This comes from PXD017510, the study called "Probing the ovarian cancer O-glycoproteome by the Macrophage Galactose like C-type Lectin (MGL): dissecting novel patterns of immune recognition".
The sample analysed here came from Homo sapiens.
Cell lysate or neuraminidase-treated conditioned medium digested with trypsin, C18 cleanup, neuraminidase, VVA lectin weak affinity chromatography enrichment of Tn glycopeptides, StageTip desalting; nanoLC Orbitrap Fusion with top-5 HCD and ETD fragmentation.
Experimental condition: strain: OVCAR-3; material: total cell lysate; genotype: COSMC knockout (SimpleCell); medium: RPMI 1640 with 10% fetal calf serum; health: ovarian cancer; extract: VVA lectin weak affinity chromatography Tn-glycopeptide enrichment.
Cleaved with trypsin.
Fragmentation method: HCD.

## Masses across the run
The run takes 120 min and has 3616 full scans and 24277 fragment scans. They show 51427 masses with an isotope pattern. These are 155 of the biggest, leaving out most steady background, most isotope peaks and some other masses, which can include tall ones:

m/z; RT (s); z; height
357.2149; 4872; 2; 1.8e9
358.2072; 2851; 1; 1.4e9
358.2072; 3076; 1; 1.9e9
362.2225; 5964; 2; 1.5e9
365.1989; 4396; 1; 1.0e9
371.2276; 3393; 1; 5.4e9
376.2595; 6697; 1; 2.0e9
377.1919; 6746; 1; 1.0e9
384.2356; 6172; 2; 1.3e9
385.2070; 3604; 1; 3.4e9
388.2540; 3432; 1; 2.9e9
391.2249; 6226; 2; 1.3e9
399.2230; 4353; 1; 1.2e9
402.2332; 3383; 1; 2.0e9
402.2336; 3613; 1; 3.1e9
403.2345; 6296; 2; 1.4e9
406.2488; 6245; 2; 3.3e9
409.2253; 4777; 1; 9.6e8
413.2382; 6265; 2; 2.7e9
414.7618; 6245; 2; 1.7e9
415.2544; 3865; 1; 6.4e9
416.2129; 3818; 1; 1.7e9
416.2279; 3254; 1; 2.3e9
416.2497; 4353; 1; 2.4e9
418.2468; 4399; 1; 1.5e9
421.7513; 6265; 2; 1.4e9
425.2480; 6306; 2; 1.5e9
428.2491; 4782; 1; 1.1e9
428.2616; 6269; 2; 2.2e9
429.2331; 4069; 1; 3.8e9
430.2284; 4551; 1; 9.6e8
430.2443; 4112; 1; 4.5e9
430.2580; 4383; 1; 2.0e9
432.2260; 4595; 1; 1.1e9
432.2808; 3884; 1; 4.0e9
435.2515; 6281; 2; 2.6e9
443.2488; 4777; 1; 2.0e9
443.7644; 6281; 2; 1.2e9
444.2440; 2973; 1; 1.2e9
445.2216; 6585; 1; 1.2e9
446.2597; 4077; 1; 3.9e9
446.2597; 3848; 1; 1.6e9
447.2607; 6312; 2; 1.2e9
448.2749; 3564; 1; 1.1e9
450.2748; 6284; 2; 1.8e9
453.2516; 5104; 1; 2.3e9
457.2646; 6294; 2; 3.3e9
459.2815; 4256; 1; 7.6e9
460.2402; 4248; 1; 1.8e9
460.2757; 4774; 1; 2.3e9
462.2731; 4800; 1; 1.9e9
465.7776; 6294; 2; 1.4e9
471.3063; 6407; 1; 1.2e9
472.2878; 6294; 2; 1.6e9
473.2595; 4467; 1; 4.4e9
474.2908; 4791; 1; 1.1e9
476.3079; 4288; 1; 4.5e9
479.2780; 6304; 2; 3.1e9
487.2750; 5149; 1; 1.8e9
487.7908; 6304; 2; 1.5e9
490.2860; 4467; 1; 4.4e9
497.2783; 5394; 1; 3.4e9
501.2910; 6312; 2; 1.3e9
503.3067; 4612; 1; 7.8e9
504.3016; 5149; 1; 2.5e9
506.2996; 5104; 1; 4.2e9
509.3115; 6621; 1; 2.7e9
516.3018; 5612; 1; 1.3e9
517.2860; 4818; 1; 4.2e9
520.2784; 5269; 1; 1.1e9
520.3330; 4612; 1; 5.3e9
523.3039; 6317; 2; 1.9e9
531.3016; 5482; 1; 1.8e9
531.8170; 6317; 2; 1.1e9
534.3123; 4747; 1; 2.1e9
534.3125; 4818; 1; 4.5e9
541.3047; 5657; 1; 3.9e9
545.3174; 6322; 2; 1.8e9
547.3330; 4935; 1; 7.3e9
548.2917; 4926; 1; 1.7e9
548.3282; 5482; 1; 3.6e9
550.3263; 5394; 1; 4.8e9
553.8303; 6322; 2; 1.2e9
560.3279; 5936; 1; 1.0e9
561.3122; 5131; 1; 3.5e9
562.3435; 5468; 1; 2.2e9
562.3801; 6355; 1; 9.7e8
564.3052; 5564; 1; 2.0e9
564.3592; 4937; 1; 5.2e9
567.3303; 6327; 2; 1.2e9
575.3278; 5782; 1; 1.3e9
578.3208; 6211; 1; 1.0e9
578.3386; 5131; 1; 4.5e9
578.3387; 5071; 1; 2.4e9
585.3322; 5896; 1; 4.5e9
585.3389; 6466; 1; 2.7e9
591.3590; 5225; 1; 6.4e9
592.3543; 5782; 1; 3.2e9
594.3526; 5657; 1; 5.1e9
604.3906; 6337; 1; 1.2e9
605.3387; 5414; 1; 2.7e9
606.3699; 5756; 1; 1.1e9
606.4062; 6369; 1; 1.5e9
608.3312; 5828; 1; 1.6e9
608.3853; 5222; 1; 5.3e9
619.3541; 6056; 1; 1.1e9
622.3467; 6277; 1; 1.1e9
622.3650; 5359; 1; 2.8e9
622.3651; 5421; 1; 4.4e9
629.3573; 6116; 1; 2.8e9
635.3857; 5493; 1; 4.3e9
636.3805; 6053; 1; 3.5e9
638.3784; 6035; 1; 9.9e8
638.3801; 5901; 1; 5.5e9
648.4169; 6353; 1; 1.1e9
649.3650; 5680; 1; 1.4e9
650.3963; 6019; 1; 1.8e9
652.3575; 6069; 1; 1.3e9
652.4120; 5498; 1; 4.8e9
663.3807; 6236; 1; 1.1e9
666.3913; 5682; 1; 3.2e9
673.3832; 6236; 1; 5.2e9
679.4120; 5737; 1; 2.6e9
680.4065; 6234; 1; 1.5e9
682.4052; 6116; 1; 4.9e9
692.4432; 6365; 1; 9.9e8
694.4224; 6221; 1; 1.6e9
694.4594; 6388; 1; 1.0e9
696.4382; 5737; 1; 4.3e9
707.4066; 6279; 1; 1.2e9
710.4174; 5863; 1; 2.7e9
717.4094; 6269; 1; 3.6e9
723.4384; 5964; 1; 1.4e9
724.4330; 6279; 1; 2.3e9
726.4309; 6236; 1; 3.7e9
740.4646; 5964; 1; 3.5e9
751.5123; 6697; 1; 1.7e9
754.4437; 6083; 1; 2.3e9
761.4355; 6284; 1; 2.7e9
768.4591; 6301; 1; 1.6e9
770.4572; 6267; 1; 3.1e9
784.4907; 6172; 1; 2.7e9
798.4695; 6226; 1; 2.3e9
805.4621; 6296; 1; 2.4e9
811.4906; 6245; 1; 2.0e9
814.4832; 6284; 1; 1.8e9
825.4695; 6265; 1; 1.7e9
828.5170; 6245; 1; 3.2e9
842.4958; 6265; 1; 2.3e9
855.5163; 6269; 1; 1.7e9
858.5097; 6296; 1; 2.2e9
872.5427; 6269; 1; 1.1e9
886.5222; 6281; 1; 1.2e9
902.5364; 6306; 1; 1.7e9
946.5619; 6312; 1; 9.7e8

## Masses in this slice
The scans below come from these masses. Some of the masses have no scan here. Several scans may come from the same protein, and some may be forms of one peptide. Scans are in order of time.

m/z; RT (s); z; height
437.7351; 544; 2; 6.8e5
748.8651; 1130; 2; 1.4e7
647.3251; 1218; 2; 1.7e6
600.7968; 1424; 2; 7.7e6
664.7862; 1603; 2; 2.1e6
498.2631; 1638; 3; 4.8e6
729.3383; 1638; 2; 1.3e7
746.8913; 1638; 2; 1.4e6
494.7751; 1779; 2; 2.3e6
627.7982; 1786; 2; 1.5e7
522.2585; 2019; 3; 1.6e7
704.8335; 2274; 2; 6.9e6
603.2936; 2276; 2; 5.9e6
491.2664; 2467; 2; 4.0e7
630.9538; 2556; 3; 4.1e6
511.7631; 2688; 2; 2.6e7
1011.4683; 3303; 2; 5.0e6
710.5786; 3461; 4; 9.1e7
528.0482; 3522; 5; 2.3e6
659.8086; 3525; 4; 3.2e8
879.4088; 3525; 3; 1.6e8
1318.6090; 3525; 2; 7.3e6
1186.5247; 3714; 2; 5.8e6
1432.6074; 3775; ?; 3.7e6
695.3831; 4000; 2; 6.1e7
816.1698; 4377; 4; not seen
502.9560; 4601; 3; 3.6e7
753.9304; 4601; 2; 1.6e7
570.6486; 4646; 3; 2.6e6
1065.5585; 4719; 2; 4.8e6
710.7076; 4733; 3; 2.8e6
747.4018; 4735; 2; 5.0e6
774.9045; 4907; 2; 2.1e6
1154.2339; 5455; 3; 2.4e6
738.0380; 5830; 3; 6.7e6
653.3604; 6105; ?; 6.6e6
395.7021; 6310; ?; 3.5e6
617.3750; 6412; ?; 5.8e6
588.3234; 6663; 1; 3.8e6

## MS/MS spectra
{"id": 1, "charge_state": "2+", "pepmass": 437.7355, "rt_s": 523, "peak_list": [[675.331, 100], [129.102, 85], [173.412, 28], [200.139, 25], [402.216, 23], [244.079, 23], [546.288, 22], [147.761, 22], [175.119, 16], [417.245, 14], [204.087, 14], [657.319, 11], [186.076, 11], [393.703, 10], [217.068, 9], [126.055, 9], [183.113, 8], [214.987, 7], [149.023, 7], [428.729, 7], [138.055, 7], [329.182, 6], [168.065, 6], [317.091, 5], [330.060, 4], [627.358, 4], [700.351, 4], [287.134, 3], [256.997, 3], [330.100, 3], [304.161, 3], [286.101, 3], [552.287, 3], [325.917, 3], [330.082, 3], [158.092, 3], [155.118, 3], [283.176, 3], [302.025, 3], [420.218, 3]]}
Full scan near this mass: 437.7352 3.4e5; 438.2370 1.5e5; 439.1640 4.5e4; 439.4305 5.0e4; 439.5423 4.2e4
Peak identities:
| m/z | ion |
|---|---|
| 175.119 | y_1 +R |
| 304.161 | y_2 +E |
| 417.245 | y_3 +L |
| 546.288 | y_4 +E |
| 675.331 | y_5 +E |
| 402.216 | y_6++ +K |
| 200.139 | b_2 +AK |
| 329.182 | b_3 +E |
| 700.351 | b_6 +ELE |
| 158.092 | y_1-NH3 |
| 287.134 | y_2-NH3 |
| 657.319 | y_5-H2O |
| 393.703 | y_6-NH3++ |
| 183.113 | b_2-NH3 |
| 428.729 | prec-H2O++ |
Peptide candidates:
#1 AKEELER [confident]
From: Ezrin (EZR, P15311) (or a close relative)

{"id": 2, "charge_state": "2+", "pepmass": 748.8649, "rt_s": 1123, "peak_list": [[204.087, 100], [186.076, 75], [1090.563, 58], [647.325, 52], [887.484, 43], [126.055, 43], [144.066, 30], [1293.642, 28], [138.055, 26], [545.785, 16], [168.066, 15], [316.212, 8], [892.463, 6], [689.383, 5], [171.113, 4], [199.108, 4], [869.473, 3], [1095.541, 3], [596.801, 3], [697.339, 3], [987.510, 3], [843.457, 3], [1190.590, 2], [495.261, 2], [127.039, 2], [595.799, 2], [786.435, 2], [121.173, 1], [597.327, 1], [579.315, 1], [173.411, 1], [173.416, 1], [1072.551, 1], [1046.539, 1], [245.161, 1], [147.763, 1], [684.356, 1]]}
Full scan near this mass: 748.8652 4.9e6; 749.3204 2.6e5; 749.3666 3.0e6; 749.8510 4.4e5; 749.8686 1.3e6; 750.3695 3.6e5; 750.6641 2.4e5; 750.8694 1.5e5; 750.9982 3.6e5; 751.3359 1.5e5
Peak identities:
| m/z | ion |
|---|---|
| 689.383 | y_7 |
| 786.435 | y_8 +P |
| 199.108 | b_2 +TP |
| 597.327 | b_6 |
| 684.356 | b_7 +S |
| 579.315 | b_6-H2O |
| 171.113 | a_2 |
| 138.055 | ox HexNAc fragment |
| 144.066 | ox HexNAc fragment |
| 168.066 | ox HexNAc-2H2O |
| 186.076 | ox HexNAc-H2O |
| 204.087 | ox HexNAc |
| 545.785 | Y1++ |
| 887.484 | Y0 |
| 1090.563 | Y1 |
Peptide candidates:
#1 TPPTTVSGK and O-linked sugar of composition HexNAc3 (+609.238 Da), position not fixed by the fragments [probable]
From: Prostate androgen-regulated mucin-like protein 1 (PARM1, Q6UWI2)

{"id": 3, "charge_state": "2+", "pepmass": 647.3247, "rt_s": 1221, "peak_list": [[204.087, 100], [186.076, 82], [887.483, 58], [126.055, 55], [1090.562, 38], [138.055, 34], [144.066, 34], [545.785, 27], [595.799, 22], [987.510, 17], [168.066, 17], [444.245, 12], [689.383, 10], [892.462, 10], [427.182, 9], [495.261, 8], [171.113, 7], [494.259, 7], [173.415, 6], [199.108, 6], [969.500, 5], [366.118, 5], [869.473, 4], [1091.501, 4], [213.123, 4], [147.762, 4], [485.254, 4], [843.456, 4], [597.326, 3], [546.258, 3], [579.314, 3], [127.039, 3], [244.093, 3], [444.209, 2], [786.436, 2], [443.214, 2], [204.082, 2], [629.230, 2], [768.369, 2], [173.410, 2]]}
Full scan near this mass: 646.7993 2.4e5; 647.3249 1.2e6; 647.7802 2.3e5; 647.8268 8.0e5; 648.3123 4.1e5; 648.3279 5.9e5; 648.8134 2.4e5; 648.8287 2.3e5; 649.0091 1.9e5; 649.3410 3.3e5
Peak identities: -
Peptide candidates: unidentified

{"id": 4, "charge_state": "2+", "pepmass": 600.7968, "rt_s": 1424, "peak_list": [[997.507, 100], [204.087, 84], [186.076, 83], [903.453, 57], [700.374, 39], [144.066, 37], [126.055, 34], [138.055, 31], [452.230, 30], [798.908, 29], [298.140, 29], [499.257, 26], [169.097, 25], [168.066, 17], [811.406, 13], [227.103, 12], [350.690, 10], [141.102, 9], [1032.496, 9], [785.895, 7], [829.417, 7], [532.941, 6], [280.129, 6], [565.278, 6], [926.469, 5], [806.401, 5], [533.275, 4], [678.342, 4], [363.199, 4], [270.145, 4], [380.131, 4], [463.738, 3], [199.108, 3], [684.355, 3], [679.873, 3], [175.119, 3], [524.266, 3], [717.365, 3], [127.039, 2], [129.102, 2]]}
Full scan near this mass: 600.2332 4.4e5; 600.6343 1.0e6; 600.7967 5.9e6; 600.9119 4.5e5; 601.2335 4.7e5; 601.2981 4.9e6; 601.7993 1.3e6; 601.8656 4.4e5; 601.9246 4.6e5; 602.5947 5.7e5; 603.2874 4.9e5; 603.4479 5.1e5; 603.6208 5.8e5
Peak identities:
| m/z | ion |
|---|---|
| 175.119 | y_1 +R |
| 700.374 | y_7 |
| 350.690 | y_7++ |
| 829.417 | y_8 +E |
| 926.469 | y_9 +P |
| 463.738 | y_9++ |
| 169.097 | b_2 +AP |
| 298.140 | b_3 +E |
| 811.406 | y_8-H2O |
| 280.129 | b_3-H2O |
| 141.102 | a_2 |
| 270.145 | a_3 |
| 138.055 | ox HexNAc fragment |
| 144.066 | ox HexNAc fragment |
| 168.066 | ox HexNAc-2H2O |
| 186.076 | ox HexNAc-H2O |
| 204.087 | ox HexNAc |
| 499.257 | Y0++ |
| 997.507 | Y0 |
| 199.108 | internal-PE-CO |
| 227.103 | internal-PE |
Peptide candidates:
#1 APEPGAAT(+203.08)QR [probable]
From: Protein HEG homolog 1 (HEG1, Q9ULI3)

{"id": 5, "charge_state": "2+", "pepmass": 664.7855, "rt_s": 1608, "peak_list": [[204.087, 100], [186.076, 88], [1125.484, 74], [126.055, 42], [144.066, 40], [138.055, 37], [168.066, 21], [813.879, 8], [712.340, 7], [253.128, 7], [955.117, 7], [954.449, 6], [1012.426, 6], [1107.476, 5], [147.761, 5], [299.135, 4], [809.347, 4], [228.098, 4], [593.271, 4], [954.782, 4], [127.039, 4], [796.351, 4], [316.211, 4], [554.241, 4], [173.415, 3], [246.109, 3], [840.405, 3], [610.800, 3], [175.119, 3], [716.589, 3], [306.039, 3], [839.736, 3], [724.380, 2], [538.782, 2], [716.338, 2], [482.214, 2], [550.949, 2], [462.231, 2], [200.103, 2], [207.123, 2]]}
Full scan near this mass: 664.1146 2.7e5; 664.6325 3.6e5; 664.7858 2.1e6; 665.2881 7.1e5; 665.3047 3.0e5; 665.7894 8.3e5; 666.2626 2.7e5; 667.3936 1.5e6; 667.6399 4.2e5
Peak identities:
| m/z | ion |
|---|---|
| 175.119 | y_1 +R |
| 462.231 | y_4 +GTE |
| 593.271 | y_5 +M |
| 809.347 | y_7 +SE |
| 246.109 | b_3 +SGT |
| 482.214 | y_9-H2O++ |
| 228.098 | b_3-H2O |
| 299.135 | b_4-H2O |
| 138.055 | ox HexNAc fragment |
| 144.066 | ox HexNAc fragment |
| 168.066 | ox HexNAc-2H2O |
| 186.076 | ox HexNAc-H2O |
| 204.087 | ox HexNAc |
| 1125.484 | Y0 |
Peptide candidates:
#1 SGTASEMGTER plus O-linked sugar of composition HexNAc1 (+203.079 Da), site not determined [probable]
From: Protein HEG homolog 1 (HEG1, Q9ULI3)

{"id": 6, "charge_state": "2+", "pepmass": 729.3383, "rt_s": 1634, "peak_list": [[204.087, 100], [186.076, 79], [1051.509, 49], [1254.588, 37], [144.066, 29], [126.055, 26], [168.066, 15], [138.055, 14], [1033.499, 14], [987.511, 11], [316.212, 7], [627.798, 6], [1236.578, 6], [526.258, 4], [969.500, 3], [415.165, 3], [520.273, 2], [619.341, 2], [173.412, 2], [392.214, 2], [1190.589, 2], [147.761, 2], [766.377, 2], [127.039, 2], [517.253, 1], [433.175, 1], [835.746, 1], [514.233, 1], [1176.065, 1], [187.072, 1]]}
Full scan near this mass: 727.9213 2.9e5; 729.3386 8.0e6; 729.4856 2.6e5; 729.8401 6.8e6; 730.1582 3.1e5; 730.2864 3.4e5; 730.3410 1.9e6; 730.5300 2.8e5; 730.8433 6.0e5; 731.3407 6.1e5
Peak identities:
| m/z | ion |
|---|---|
| 392.214 | y_4 |
| 520.273 | y_5 +Q |
| 619.341 | y_6 +V |
| 766.377 | y_7 +M(+15.99) |
| 187.072 | b_2 +EG |
| 433.175 | b_4 +VM(+15.99) |
| 415.165 | b_4-H2O |
| 514.233 | b_5-H2O |
| 138.055 | ox HexNAc fragment |
| 144.066 | ox HexNAc fragment |
| 168.066 | ox HexNAc-2H2O |
| 186.076 | ox HexNAc-H2O |
| 204.087 | ox HexNAc |
| 526.258 | Y0++ |
| 627.798 | Y1++ |
| 1051.509 | Y0 |
| 1254.588 | Y1 |
Peptide candidates:
#1 EGVM(+15.99)VQTSGK and O-linked sugar of composition HexNAc2 (+406.159 Da), position not fixed by the fragments [probable]
From: Protein HEG homolog 1 (HEG1, Q9ULI3)

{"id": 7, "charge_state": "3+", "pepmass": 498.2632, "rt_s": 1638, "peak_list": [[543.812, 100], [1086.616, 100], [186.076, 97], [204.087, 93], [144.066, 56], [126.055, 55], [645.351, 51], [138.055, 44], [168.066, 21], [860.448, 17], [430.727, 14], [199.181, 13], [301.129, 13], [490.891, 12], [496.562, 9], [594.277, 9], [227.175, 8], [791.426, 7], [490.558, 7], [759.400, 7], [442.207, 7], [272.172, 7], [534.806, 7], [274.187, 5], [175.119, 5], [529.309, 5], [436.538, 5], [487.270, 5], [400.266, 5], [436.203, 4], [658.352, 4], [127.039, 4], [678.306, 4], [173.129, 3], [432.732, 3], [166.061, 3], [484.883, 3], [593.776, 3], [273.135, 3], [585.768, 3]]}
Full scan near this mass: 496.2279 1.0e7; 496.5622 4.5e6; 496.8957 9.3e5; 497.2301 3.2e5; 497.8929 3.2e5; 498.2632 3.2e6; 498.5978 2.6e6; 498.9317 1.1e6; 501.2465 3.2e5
Peak identities:
| m/z | ion |
|---|---|
| 175.119 | y_1 +R |
| 272.172 | y_2 +P |
| 400.266 | y_3 +K |
| 529.309 | y_4 +E |
| 658.352 | y_5 +E |
| 759.400 | y_6 +T |
| 860.448 | y_7 +T |
| 430.727 | y_7++ |
| 487.270 | y_8++ +L |
| 227.175 | b_2 +LL |
| 199.181 | a_2 |
| 138.055 | ox HexNAc fragment |
| 144.066 | ox HexNAc fragment |
| 168.066 | ox HexNAc-2H2O |
| 186.076 | ox HexNAc-H2O |
| 204.087 | ox HexNAc |
| 543.812 | Y0++ |
| 645.351 | Y1++ |
| 1086.616 | Y0 |
Peptide candidates:
#1 LLTTEEKPR, carrying O-linked sugar of composition HexNAc2 (+406.159 Da) at an undetermined site [probable]
From: Proline-rich acidic protein 1 (PRAP1, Q96NZ9)

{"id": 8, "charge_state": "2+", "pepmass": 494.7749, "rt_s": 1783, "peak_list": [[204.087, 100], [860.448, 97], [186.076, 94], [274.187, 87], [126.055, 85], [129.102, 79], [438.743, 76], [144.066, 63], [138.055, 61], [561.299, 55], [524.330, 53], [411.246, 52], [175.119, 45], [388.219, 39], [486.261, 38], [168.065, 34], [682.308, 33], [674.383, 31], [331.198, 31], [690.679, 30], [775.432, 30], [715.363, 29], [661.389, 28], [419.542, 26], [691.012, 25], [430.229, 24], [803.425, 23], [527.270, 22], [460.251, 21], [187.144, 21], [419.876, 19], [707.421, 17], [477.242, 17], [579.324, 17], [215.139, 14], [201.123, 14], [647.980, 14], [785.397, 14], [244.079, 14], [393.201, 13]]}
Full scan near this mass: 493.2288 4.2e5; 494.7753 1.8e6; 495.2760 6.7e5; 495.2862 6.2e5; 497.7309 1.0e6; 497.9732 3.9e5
Peak identities:
| m/z | ion |
|---|---|
| 175.119 | y_1 +R |
| 274.187 | y_2 +V |
| 460.251 | y_4 +GE |
| 561.299 | y_5 +T |
| 674.383 | y_6 +I |
| 803.425 | y_7 +E |
| 860.448 | y_8 +G |
| 715.363 | b_7 |
| 486.261 | prec-NH3++ |
Peptide candidates:
#1 KGEITGEVR [likely]
#2 KGELTGEVR [unlikely]
Mass alone cannot separate the I and L versions.
From: Filamin-A (FLNA, P21333) (or a close relative)

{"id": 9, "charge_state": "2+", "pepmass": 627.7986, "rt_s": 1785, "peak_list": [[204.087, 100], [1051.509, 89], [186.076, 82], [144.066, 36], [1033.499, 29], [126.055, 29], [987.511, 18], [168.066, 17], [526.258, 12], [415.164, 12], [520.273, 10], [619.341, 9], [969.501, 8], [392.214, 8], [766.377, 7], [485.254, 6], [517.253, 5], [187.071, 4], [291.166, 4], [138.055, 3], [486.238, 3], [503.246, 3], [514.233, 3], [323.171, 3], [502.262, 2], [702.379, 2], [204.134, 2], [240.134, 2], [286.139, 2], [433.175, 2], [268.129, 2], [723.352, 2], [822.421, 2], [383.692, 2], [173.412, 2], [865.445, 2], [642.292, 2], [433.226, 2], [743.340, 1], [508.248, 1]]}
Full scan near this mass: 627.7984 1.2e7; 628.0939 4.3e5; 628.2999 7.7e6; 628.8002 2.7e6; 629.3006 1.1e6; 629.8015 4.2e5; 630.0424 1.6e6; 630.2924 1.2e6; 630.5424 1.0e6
Peak identities: -
Peptide candidates: no confident match

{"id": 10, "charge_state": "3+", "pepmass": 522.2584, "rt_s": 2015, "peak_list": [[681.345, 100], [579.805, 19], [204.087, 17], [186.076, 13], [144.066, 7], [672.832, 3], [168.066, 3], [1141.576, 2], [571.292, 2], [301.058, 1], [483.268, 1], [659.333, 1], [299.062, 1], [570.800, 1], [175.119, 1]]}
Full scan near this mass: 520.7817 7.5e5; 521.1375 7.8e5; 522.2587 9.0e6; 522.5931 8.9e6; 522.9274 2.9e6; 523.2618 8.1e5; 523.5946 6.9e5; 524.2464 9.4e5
Peak identities: -
Peptide candidates: no confident match

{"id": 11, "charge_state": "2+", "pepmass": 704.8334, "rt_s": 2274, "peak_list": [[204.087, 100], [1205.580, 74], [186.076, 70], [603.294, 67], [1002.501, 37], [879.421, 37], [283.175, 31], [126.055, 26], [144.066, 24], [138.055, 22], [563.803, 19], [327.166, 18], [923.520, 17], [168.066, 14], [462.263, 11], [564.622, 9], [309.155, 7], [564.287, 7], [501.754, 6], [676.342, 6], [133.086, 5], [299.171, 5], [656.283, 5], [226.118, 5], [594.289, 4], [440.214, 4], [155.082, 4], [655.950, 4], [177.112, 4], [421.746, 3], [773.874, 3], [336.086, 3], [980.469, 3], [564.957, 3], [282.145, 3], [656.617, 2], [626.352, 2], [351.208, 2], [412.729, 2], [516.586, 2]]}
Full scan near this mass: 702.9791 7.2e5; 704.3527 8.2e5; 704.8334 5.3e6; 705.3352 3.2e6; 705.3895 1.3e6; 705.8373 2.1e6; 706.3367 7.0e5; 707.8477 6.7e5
Peak identities: -
Peptide candidates: none found

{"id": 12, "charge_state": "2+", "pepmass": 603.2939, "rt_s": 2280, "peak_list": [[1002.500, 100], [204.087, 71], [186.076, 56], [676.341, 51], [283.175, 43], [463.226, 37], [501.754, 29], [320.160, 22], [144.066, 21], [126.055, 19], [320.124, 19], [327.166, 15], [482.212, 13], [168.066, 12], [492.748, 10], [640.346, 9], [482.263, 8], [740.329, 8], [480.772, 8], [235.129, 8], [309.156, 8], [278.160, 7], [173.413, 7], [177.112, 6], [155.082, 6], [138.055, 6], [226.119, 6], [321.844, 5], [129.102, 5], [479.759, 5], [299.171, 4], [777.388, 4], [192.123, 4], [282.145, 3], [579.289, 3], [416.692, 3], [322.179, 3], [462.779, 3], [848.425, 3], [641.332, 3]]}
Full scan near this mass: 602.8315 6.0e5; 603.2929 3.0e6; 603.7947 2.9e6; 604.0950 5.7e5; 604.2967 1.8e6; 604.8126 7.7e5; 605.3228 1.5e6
Peak identities:
| m/z | ion |
|---|---|
| 579.289 | y_5 |
| 676.341 | y_6 +P |
| 777.388 | y_7 +T |
| 848.425 | y_8 +A |
| 155.082 | b_2 +GP |
| 226.119 | b_3 +A |
| 327.166 | b_4 +T |
| 309.156 | b_4-H2O |
| 463.226 | b_6-H2O |
| 299.171 | a_4 |
| 138.055 | ox HexNAc fragment |
| 144.066 | ox HexNAc fragment |
| 168.066 | ox HexNAc-2H2O |
| 186.076 | ox HexNAc-H2O |
| 204.087 | ox HexNAc |
| 501.754 | Y0++ |
| 1002.500 | Y0 |
Peptide candidates:
#1 GPATPGPSYR + O-linked sugar of composition HexNAc1 (+203.079 Da) (site open) [probable]
From: Protein HEG homolog 1 (HEG1, Q9ULI3)

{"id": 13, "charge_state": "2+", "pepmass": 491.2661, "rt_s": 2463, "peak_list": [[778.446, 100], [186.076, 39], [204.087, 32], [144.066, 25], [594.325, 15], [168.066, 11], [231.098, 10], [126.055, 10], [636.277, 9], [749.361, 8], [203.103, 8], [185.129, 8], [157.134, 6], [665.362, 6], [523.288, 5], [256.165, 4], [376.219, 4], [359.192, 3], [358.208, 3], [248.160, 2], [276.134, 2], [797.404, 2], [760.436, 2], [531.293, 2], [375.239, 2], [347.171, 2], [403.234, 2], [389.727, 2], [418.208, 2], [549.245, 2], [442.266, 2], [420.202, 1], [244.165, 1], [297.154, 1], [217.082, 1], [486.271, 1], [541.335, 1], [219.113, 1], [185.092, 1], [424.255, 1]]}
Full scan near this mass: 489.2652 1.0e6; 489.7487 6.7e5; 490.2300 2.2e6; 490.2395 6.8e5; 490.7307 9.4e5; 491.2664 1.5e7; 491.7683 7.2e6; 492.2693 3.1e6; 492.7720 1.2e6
Peak identities: -
Peptide candidates: no confident match

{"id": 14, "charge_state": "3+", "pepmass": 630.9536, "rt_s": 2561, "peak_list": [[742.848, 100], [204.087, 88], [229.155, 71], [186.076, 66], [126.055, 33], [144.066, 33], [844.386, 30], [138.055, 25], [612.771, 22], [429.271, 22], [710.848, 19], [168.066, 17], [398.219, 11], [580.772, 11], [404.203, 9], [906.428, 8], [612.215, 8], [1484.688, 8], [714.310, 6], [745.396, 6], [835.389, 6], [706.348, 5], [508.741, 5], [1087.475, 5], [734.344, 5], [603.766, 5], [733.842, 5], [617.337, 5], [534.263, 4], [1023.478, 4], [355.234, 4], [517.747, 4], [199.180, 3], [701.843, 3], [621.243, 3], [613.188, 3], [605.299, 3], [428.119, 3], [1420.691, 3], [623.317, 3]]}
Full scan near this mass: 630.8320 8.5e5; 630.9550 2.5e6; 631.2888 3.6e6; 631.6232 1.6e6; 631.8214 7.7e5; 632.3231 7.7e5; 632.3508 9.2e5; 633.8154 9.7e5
Peak identities: -
Peptide candidates: unknown

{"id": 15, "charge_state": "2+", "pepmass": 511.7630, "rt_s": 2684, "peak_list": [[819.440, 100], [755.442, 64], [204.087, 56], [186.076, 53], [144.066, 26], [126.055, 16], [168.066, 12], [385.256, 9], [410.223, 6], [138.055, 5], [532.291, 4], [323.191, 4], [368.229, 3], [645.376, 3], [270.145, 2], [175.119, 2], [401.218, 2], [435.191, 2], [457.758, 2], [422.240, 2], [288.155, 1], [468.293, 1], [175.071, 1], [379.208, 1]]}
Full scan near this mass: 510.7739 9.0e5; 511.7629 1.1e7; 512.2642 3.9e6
Peak identities:
| m/z | ion |
|---|---|
| 175.119 | y_1 +R |
| 385.256 | y_3 +PL |
| 532.291 | y_4 +M(+15.99) |
| 645.376 | y_5 +L |
| 323.191 | y_5++ |
| 175.071 | b_2 +SS |
| 288.155 | b_3 +L |
| 435.191 | b_4 +M(+15.99) |
| 368.229 | y_3-NH3 |
| 468.293 | y_4-CH4SO |
| 270.145 | b_3-H2O |
| 138.055 | ox HexNAc fragment |
| 144.066 | ox HexNAc fragment |
| 168.066 | ox HexNAc-2H2O |
| 186.076 | ox HexNAc-H2O |
| 204.087 | ox HexNAc |
| 410.223 | Y0++ |
| 819.440 | Y0 |
Peptide candidates:
#1 SSLM(+15.99)PLR with O-linked sugar of composition HexNAc1 (+203.079 Da); the site is not settled [probable]
From: Solute carrier family 2, facilitated glucose transporter member 12 (SLC2A12, Q8TD20)

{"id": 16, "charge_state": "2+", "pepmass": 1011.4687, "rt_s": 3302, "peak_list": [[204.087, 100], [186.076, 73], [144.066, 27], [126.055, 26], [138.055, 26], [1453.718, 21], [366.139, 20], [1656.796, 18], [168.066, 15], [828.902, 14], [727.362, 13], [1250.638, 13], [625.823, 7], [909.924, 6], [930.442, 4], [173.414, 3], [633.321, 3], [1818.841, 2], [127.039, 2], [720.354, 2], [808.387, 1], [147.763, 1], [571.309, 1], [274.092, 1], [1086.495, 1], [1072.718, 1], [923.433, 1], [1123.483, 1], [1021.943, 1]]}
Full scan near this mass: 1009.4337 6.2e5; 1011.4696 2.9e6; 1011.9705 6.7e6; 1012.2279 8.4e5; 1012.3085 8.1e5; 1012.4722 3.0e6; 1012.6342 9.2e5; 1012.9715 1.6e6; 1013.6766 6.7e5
Peak identities: -
Peptide candidates: unknown

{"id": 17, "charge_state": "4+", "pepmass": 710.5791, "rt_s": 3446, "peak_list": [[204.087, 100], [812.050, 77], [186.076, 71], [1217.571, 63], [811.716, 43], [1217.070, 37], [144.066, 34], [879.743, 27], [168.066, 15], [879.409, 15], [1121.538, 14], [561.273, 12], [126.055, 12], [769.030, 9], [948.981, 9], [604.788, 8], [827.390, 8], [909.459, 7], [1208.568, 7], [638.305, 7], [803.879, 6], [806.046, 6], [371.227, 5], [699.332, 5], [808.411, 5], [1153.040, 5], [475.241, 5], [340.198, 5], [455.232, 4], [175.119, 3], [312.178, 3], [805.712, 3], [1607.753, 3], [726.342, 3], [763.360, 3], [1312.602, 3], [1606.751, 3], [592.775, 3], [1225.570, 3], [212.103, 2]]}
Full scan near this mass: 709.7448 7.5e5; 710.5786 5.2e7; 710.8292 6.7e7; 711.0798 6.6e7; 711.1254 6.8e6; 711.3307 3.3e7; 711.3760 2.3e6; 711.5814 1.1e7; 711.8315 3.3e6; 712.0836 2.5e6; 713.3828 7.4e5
Peak identities:
| m/z | ion |
|---|---|
| 175.119 | y_1 +R |
| 312.178 | y_2 +H |
| 475.241 | y_3 +Y |
| 638.305 | y_4 +Y |
| 808.411 | y_6 +GL |
| 909.459 | y_7 +T |
| 455.232 | y_7++ |
| 1121.538 | y_9 +PD |
| 561.273 | y_9++ |
| 1208.568 | y_10 +S |
| 604.788 | y_10++ |
| 1606.751 | y_14 |
| 803.879 | y_14++ |
| 1312.602 | b_9-H2O |
| 1607.753 | y_14 isotope |
Peptide candidates:
#1 GAPN(+203.08)KEET(+203.08)PATESPDTGLYYHR [unlikely]
#2 GAPNKEET(+203.08)PAT(+203.08)ESPDTGLYYHR [unlikely]
The peaks do not settle the modification site.
From: Nucleobindin-1 (NUCB1, Q02818), if the peptide is right

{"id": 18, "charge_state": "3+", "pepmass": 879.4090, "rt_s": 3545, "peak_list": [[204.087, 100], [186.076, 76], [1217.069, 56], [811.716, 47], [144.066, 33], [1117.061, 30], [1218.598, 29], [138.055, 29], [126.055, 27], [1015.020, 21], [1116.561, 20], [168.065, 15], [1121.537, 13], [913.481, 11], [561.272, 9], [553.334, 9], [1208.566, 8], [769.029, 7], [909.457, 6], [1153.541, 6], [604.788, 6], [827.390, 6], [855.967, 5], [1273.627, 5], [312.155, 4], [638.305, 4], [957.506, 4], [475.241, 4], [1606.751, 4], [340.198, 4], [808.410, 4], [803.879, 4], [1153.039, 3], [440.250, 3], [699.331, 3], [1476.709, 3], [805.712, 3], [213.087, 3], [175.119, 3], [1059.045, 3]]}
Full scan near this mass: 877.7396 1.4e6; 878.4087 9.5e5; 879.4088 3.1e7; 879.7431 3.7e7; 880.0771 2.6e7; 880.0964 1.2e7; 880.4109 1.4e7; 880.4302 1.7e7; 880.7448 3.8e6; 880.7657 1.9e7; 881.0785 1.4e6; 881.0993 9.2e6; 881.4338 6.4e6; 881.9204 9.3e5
Peak identities:
| m/z | ion |
|---|---|
| 175.119 | y_1 +R |
| 475.241 | y_3 +YH |
| 638.305 | y_4 +Y |
| 808.410 | y_6 +GL |
| 909.457 | y_7 +T |
| 1121.537 | y_9 +PD |
| 561.272 | y_9++ |
| 1208.566 | y_10 +S |
| 604.788 | y_10++ |
| 1606.751 | y_14 |
| 803.879 | y_14++ |
| 1153.039 | y_20++ |
| 769.029 | y_20+++ |
| 827.390 | b_8 |
| 138.055 | ox HexNAc fragment |
| 144.066 | ox HexNAc fragment |
| 168.065 | ox HexNAc-2H2O |
| 186.076 | ox HexNAc-H2O |
| 204.087 | ox HexNAc |
| 811.716 | Y0+++ |
| 1217.069 | Y0++ |
| 213.087 | internal-PD |
| 340.198 | internal-PNK |
| 699.331 | internal-PNKEET |
| 1153.541 | y_20++ isotope |
Peptide candidates:
#1 GAPNKEETPATESPDTGLYYHR and O-linked sugar of composition HexNAc1 (+203.079 Da), position not fixed by the fragments [probable]
From: Nucleobindin-1 (NUCB1, Q02818)

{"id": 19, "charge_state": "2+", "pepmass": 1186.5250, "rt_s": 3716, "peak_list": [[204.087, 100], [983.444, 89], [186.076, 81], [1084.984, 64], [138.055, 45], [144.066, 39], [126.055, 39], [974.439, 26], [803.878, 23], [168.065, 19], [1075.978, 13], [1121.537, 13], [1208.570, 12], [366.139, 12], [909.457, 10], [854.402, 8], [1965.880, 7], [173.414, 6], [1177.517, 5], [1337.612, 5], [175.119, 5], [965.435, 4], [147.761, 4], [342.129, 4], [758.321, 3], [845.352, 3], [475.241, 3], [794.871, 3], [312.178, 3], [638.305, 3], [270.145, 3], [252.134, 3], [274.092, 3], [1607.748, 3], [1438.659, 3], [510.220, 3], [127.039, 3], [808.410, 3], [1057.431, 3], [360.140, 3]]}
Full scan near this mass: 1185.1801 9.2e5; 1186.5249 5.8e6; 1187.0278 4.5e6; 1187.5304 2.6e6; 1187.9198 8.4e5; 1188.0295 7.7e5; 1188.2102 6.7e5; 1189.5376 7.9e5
Peak identities: -
Peptide candidates: unknown

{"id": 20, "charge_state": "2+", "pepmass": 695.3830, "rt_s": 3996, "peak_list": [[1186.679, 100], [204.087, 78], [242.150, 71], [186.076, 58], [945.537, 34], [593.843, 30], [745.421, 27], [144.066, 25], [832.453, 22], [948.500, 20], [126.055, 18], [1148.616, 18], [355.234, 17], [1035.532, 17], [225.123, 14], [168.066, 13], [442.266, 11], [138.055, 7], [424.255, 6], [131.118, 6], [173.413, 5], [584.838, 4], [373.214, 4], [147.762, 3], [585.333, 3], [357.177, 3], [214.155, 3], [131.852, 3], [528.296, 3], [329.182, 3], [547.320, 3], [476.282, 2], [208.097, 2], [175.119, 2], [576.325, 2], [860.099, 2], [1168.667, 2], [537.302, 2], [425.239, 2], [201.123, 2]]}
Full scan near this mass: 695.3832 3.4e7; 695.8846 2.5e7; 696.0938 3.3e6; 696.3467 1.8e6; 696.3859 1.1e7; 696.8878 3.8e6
Peak identities:
| m/z | ion |
|---|---|
| 175.119 | y_1 +R |
| 1035.532 | y_5 |
| 1148.616 | y_6 +L |
| 242.150 | b_2 +QL |
| 355.234 | b_3 +L |
| 225.123 | b_2-NH3 |
| 214.155 | a_2 |
Peptide candidates:
#1 QLLN(+203.08)N(+203.08)ILR [unlikely]
From: ATP-binding cassette sub-family C member 2 (ABCC2, Q92887), if the peptide is right

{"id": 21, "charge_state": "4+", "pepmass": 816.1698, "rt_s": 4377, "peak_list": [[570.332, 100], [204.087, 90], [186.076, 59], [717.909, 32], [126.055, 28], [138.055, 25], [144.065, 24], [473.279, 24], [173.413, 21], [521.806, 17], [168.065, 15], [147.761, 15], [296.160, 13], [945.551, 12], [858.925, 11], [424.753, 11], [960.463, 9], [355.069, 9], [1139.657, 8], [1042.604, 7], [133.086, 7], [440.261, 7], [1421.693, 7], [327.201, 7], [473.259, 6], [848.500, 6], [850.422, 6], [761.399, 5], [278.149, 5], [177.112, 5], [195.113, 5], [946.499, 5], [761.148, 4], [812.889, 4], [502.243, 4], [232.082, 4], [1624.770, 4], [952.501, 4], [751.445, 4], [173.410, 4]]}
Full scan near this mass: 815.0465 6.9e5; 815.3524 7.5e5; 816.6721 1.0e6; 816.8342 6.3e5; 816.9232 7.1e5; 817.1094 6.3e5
Peak identities: -
Peptide candidates: unassigned

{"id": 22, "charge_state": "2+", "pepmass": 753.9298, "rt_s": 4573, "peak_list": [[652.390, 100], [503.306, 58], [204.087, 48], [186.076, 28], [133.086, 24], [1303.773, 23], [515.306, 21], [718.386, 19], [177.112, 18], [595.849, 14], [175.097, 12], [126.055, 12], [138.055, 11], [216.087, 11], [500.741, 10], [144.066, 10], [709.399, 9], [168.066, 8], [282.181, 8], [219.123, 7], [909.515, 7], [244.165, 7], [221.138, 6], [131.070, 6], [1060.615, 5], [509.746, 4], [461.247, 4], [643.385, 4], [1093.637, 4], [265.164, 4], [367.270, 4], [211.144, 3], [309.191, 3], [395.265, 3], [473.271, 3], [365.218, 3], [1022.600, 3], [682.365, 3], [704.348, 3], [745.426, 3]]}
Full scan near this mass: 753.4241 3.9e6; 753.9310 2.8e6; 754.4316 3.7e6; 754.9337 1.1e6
Peak identities:
| m/z | ion |
|---|---|
| 244.165 | y_2 +PK |
| 473.271 | y_4 +TQ |
| 709.399 | y_6 +HV |
| 909.515 | y_8 +TV |
| 1022.600 | y_9 +L |
| 1093.637 | y_10 +A |
| 595.849 | y_11++ +P |
| 211.144 | b_2 +LP |
| 282.181 | b_3 +A |
| 395.265 | b_4 +L |
| 1060.615 | b_10 |
| 367.270 | a_4 |
| 138.055 | ox HexNAc fragment |
| 144.066 | ox HexNAc fragment |
| 168.066 | ox HexNAc-2H2O |
| 186.076 | ox HexNAc-H2O |
| 204.087 | ox HexNAc |
| 652.390 | Y0++ |
| 1303.773 | Y0 |
Peptide candidates:
#1 LPALTVHVTQPK and O-linked sugar of composition HexNAc1 (+203.079 Da), position not fixed by the fragments [probable]
From: Prosaposin (PSAP, P07602)

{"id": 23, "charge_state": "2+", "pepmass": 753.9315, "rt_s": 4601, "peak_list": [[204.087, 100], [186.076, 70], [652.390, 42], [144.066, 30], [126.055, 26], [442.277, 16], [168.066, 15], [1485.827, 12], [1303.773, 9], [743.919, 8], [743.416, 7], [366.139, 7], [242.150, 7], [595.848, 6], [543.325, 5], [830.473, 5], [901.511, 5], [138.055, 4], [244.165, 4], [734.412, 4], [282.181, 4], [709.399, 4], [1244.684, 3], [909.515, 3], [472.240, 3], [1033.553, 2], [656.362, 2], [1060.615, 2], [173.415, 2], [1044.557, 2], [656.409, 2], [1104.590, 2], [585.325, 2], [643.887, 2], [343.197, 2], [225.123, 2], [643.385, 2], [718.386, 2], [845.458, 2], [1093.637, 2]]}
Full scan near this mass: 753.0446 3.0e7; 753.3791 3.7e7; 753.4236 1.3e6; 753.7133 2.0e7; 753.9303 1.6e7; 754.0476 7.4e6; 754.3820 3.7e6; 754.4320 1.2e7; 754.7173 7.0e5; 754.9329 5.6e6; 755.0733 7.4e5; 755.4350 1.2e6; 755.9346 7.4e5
Peak identities: -
Peptide candidates: unassigned

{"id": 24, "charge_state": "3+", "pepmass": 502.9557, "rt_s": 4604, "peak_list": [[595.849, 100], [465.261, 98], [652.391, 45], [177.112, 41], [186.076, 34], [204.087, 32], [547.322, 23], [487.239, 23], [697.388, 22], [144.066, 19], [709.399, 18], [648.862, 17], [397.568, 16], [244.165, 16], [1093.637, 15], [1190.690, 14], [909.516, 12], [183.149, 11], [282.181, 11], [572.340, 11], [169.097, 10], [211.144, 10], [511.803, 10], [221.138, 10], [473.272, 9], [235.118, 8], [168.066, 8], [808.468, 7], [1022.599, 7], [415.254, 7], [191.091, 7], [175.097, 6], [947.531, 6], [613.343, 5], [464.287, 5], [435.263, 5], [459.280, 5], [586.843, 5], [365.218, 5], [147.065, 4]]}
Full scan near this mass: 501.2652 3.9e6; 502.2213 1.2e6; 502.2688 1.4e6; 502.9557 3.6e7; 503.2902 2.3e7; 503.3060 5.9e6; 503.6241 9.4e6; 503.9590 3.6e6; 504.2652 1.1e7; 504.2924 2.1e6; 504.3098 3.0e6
Peak identities: -
Peptide candidates: unidentified

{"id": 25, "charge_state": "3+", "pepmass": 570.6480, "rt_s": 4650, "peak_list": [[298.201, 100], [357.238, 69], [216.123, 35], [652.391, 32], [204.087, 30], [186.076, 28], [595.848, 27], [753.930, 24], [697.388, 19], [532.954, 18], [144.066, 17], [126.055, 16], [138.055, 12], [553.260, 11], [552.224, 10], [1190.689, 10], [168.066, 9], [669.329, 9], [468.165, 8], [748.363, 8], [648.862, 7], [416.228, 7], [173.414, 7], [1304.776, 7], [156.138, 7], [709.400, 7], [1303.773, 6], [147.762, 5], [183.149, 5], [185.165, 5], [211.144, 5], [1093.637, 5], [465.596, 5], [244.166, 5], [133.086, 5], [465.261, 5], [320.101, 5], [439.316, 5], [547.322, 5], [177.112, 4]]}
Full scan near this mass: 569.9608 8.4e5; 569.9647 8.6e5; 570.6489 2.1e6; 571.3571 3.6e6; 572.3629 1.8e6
Peak identities: -
Peptide candidates: no confident match

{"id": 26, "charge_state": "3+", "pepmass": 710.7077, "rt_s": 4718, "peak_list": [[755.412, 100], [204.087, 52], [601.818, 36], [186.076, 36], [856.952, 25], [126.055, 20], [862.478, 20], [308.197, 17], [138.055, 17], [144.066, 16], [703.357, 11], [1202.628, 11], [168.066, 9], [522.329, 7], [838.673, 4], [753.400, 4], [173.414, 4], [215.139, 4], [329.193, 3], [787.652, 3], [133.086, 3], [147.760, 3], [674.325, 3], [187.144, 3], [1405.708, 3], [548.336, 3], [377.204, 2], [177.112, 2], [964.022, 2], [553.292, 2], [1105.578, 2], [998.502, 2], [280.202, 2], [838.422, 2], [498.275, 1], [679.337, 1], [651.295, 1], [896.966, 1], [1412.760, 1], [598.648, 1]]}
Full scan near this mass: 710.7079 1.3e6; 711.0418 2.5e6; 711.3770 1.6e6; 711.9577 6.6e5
Peak identities: -
Peptide candidates: unknown

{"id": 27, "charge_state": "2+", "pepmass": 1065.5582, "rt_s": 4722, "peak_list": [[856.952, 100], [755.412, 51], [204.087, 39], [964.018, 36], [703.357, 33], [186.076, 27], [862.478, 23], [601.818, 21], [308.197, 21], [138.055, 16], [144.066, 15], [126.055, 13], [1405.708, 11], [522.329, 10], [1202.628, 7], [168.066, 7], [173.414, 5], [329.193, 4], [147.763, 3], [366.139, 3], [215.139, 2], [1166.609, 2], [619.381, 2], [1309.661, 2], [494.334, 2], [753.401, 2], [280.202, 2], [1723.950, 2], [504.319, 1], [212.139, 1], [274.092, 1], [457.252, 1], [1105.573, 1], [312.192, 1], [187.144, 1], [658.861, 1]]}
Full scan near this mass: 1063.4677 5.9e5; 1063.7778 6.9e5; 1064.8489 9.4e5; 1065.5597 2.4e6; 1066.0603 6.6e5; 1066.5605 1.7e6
Peak identities: -
Peptide candidates: no reliable match

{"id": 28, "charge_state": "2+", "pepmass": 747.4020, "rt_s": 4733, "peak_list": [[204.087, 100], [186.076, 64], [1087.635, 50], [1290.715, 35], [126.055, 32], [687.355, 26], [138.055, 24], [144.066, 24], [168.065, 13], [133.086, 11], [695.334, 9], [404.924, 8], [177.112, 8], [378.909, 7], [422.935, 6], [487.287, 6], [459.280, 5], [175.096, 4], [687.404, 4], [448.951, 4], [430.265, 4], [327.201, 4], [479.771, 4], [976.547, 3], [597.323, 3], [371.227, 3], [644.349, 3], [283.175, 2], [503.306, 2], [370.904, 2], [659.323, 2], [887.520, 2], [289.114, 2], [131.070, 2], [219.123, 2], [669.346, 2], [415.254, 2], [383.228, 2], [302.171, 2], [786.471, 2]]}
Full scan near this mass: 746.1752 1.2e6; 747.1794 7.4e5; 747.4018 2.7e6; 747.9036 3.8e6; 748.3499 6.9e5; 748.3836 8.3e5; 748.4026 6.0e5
Peak identities:
| m/z | ion |
|---|---|
| 430.265 | y_4 |
| 487.287 | y_5 +G |
| 687.404 | y_7 +SL |
| 786.471 | y_8 +V |
| 887.520 | y_9 +T |
| 302.171 | b_3 +SLT |
| 383.228 | b_4-H2O |
| 138.055 | ox HexNAc fragment |
| 144.066 | ox HexNAc fragment |
| 168.065 | ox HexNAc-2H2O |
| 186.076 | ox HexNAc-H2O |
| 204.087 | ox HexNAc |
| 1087.635 | Y0 |
| 1290.715 | Y1 |
Peptide candidates:
#1 SLTVSLGPVSK, carrying O-linked sugar of composition HexNAc2 (+406.159 Da) at an undetermined site [probable]
From: Protein HEG homolog 1 (HEG1, Q9ULI3)

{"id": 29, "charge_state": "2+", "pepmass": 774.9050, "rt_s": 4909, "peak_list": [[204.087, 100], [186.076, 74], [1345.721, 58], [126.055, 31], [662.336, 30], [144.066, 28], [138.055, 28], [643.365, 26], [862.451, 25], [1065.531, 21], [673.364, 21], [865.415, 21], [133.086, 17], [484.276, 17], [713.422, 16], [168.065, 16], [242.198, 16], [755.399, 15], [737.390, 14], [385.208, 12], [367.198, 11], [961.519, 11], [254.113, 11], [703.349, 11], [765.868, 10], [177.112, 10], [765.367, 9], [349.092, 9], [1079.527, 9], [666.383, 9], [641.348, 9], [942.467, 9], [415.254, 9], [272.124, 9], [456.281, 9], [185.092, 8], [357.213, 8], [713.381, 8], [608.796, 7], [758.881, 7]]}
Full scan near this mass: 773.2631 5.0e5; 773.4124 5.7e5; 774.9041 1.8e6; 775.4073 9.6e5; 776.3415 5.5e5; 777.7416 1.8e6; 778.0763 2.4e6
Peak identities:
| m/z | ion |
|---|---|
| 662.336 | y_6 |
| 862.451 | y_8 +SL |
| 961.519 | y_9 +V |
| 185.092 | b_2 +SP |
| 272.124 | b_3 +S |
| 385.208 | b_4 +L |
| 484.276 | b_5 +V |
| 254.113 | b_3-H2O |
| 367.198 | b_4-H2O |
| 666.383 | b_7-H2O |
| 357.213 | a_4 |
| 456.281 | a_5 |
| 138.055 | ox HexNAc fragment |
| 144.066 | ox HexNAc fragment |
| 168.065 | ox HexNAc-2H2O |
| 186.076 | ox HexNAc-H2O |
| 204.087 | ox HexNAc |
| 673.364 | Y0++ |
| 1345.721 | Y0 |
Peptide candidates:
#1 SPSLVSLPTESTK, carrying O-linked sugar of composition HexNAc1 (+203.079 Da) at an undetermined site [probable]
From: Protein HEG homolog 1 (HEG1, Q9ULI3)

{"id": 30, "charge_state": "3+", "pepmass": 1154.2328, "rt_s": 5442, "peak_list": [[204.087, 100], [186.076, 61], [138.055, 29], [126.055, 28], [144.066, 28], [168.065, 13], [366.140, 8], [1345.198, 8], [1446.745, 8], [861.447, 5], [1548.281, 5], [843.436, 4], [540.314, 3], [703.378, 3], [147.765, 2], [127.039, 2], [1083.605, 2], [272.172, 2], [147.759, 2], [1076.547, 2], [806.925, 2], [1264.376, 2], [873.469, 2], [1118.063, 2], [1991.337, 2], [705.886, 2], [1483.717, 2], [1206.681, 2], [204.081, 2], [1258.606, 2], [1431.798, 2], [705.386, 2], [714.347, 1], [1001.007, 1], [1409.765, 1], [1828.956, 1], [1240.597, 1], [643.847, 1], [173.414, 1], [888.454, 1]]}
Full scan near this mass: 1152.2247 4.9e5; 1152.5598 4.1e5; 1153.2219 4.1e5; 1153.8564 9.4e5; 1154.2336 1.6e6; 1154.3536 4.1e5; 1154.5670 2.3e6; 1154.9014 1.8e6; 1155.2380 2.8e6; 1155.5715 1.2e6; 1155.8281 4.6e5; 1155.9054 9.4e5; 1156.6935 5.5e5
Peak identities: -
Peptide candidates: no peptide assigned

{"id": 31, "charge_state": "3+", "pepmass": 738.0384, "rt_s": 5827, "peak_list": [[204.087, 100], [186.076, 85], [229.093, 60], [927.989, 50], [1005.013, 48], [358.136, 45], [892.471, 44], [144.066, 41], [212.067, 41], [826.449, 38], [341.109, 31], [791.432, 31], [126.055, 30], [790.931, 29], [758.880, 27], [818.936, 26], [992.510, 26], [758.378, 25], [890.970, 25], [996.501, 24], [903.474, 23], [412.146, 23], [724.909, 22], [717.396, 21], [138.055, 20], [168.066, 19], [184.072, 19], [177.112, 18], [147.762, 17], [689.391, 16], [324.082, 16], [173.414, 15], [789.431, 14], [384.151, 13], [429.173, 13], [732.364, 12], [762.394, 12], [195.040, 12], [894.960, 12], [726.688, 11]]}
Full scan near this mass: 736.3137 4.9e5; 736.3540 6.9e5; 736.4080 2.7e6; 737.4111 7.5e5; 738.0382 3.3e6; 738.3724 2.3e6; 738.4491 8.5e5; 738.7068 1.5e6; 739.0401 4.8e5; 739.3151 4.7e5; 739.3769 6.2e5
Peak identities:
| m/z | ion |
|---|---|
| 762.394 | y_9++ |
| 818.936 | y_10++ +L |
| 892.471 | y_11++ +F |
| 927.989 | y_12++ +A |
| 992.510 | y_13++ +E |
| 229.093 | b_2 +NN |
| 358.136 | b_3 +E |
| 429.173 | b_4 +A |
| 212.067 | b_2-NH3 |
| 341.109 | b_3-NH3 |
| 412.146 | b_4-NH3 |
| 732.364 | prec-NH3+++ |
Peptide candidates:
#1 NNEAFLQELELKT(+203.08)T(+203.08)R [possible]
From: CCN family member 3 (CCN3, P48745), if the peptide is right

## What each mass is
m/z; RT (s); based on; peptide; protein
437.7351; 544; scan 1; AKEELER; EZR (or a close relative)
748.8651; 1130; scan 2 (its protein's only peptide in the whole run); TPPTTVSGK with O-linked sugar of composition HexNAc3 (+609.238 Da) (unlocalised); PARM1 (rests on one peptide)
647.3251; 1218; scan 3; unknown; -
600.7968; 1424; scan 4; APEPGAAT(+203.08)QR; HEG1
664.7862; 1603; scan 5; SGTASEMGTER plus O-linked sugar of composition HexNAc1 (+203.079 Da), site not determined; HEG1
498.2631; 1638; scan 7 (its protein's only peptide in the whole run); LLTTEEKPR and O-linked sugar of composition HexNAc2 (+406.159 Da), position not fixed by the fragments; PRAP1 (rests on one peptide)
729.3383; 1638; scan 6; EGVM(+15.99)VQTSGK and O-linked sugar of composition HexNAc2 (+406.159 Da), position not fixed by the fragments; HEG1
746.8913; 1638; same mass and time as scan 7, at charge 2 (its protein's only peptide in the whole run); LLTTEEKPR with O-linked sugar of composition HexNAc2 (+406.159 Da) (unlocalised); PRAP1 (rests on one peptide)
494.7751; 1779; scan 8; KGEITGEVR (I or L uncertain); FLNA (or a close relative)
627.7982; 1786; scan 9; unknown; -
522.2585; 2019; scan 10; unknown; -
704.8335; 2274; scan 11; unknown; -
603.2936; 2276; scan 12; GPATPGPSYR, carrying O-linked sugar of composition HexNAc1 (+203.079 Da) at an undetermined site; HEG1
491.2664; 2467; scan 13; unknown; -
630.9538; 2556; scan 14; unknown; -
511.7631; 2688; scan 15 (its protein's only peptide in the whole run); SSLM(+15.99)PLR with O-linked sugar of composition HexNAc1 (+203.079 Da) (unlocalised); SLC2A12 (rests on one peptide)
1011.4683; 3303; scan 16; unknown; -
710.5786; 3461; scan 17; GAPN(+203.08)KEET(+203.08)PATESPDTGLYYHR (only a guess); NUCB1, if the peptide is right
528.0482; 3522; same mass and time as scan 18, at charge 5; GAPNKEETPATESPDTGLYYHR, carrying O-linked sugar of composition HexNAc1 (+203.079 Da) at an undetermined site; NUCB1
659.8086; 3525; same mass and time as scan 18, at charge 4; GAPNKEETPATESPDTGLYYHR with O-linked sugar of composition HexNAc1 (+203.079 Da) (unlocalised); NUCB1
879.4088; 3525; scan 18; GAPNKEETPATESPDTGLYYHR plus O-linked sugar of composition HexNAc1 (+203.079 Da), site not determined; NUCB1
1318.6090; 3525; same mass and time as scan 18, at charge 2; GAPNKEETPATESPDTGLYYHR with O-linked sugar of composition HexNAc1 (+203.079 Da); the site is not settled; NUCB1
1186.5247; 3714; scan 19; unknown; -
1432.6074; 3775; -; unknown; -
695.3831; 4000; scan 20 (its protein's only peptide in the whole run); QLLN(+203.08)N(+203.08)ILR (only a guess); ABCC2, if the peptide is right (rests on one peptide)
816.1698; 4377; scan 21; unknown; -
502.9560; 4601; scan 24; unknown; -
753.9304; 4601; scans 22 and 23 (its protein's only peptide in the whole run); LPALTVHVTQPK with O-linked sugar of composition HexNAc1 (+203.079 Da); the site is not settled; PSAP (rests on one peptide)
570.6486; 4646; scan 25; unknown; -
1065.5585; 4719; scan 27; unknown; -
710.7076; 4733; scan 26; unknown; -
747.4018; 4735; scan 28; SLTVSLGPVSK plus O-linked sugar of composition HexNAc2 (+406.159 Da), site not determined; HEG1
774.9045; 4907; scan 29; SPSLVSLPTESTK plus O-linked sugar of composition HexNAc1 (+203.079 Da), site not determined; HEG1
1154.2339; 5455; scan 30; unknown; -
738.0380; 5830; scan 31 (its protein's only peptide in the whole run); NNEAFLQELELKT(+203.08)T(+203.08)R (only a guess); CCN3, if the peptide is right (rests on one peptide)
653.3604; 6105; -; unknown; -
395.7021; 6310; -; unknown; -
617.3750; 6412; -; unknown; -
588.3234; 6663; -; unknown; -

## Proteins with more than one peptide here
- Scans 4, 5, 6, 12, 28 and 29: 6 peptides of Protein HEG homolog 1 (HEG1, Q9ULI3). These scans cover residues 74-93, 140-149, 228-238, 345-355 and 795-807 of its 1381 residues.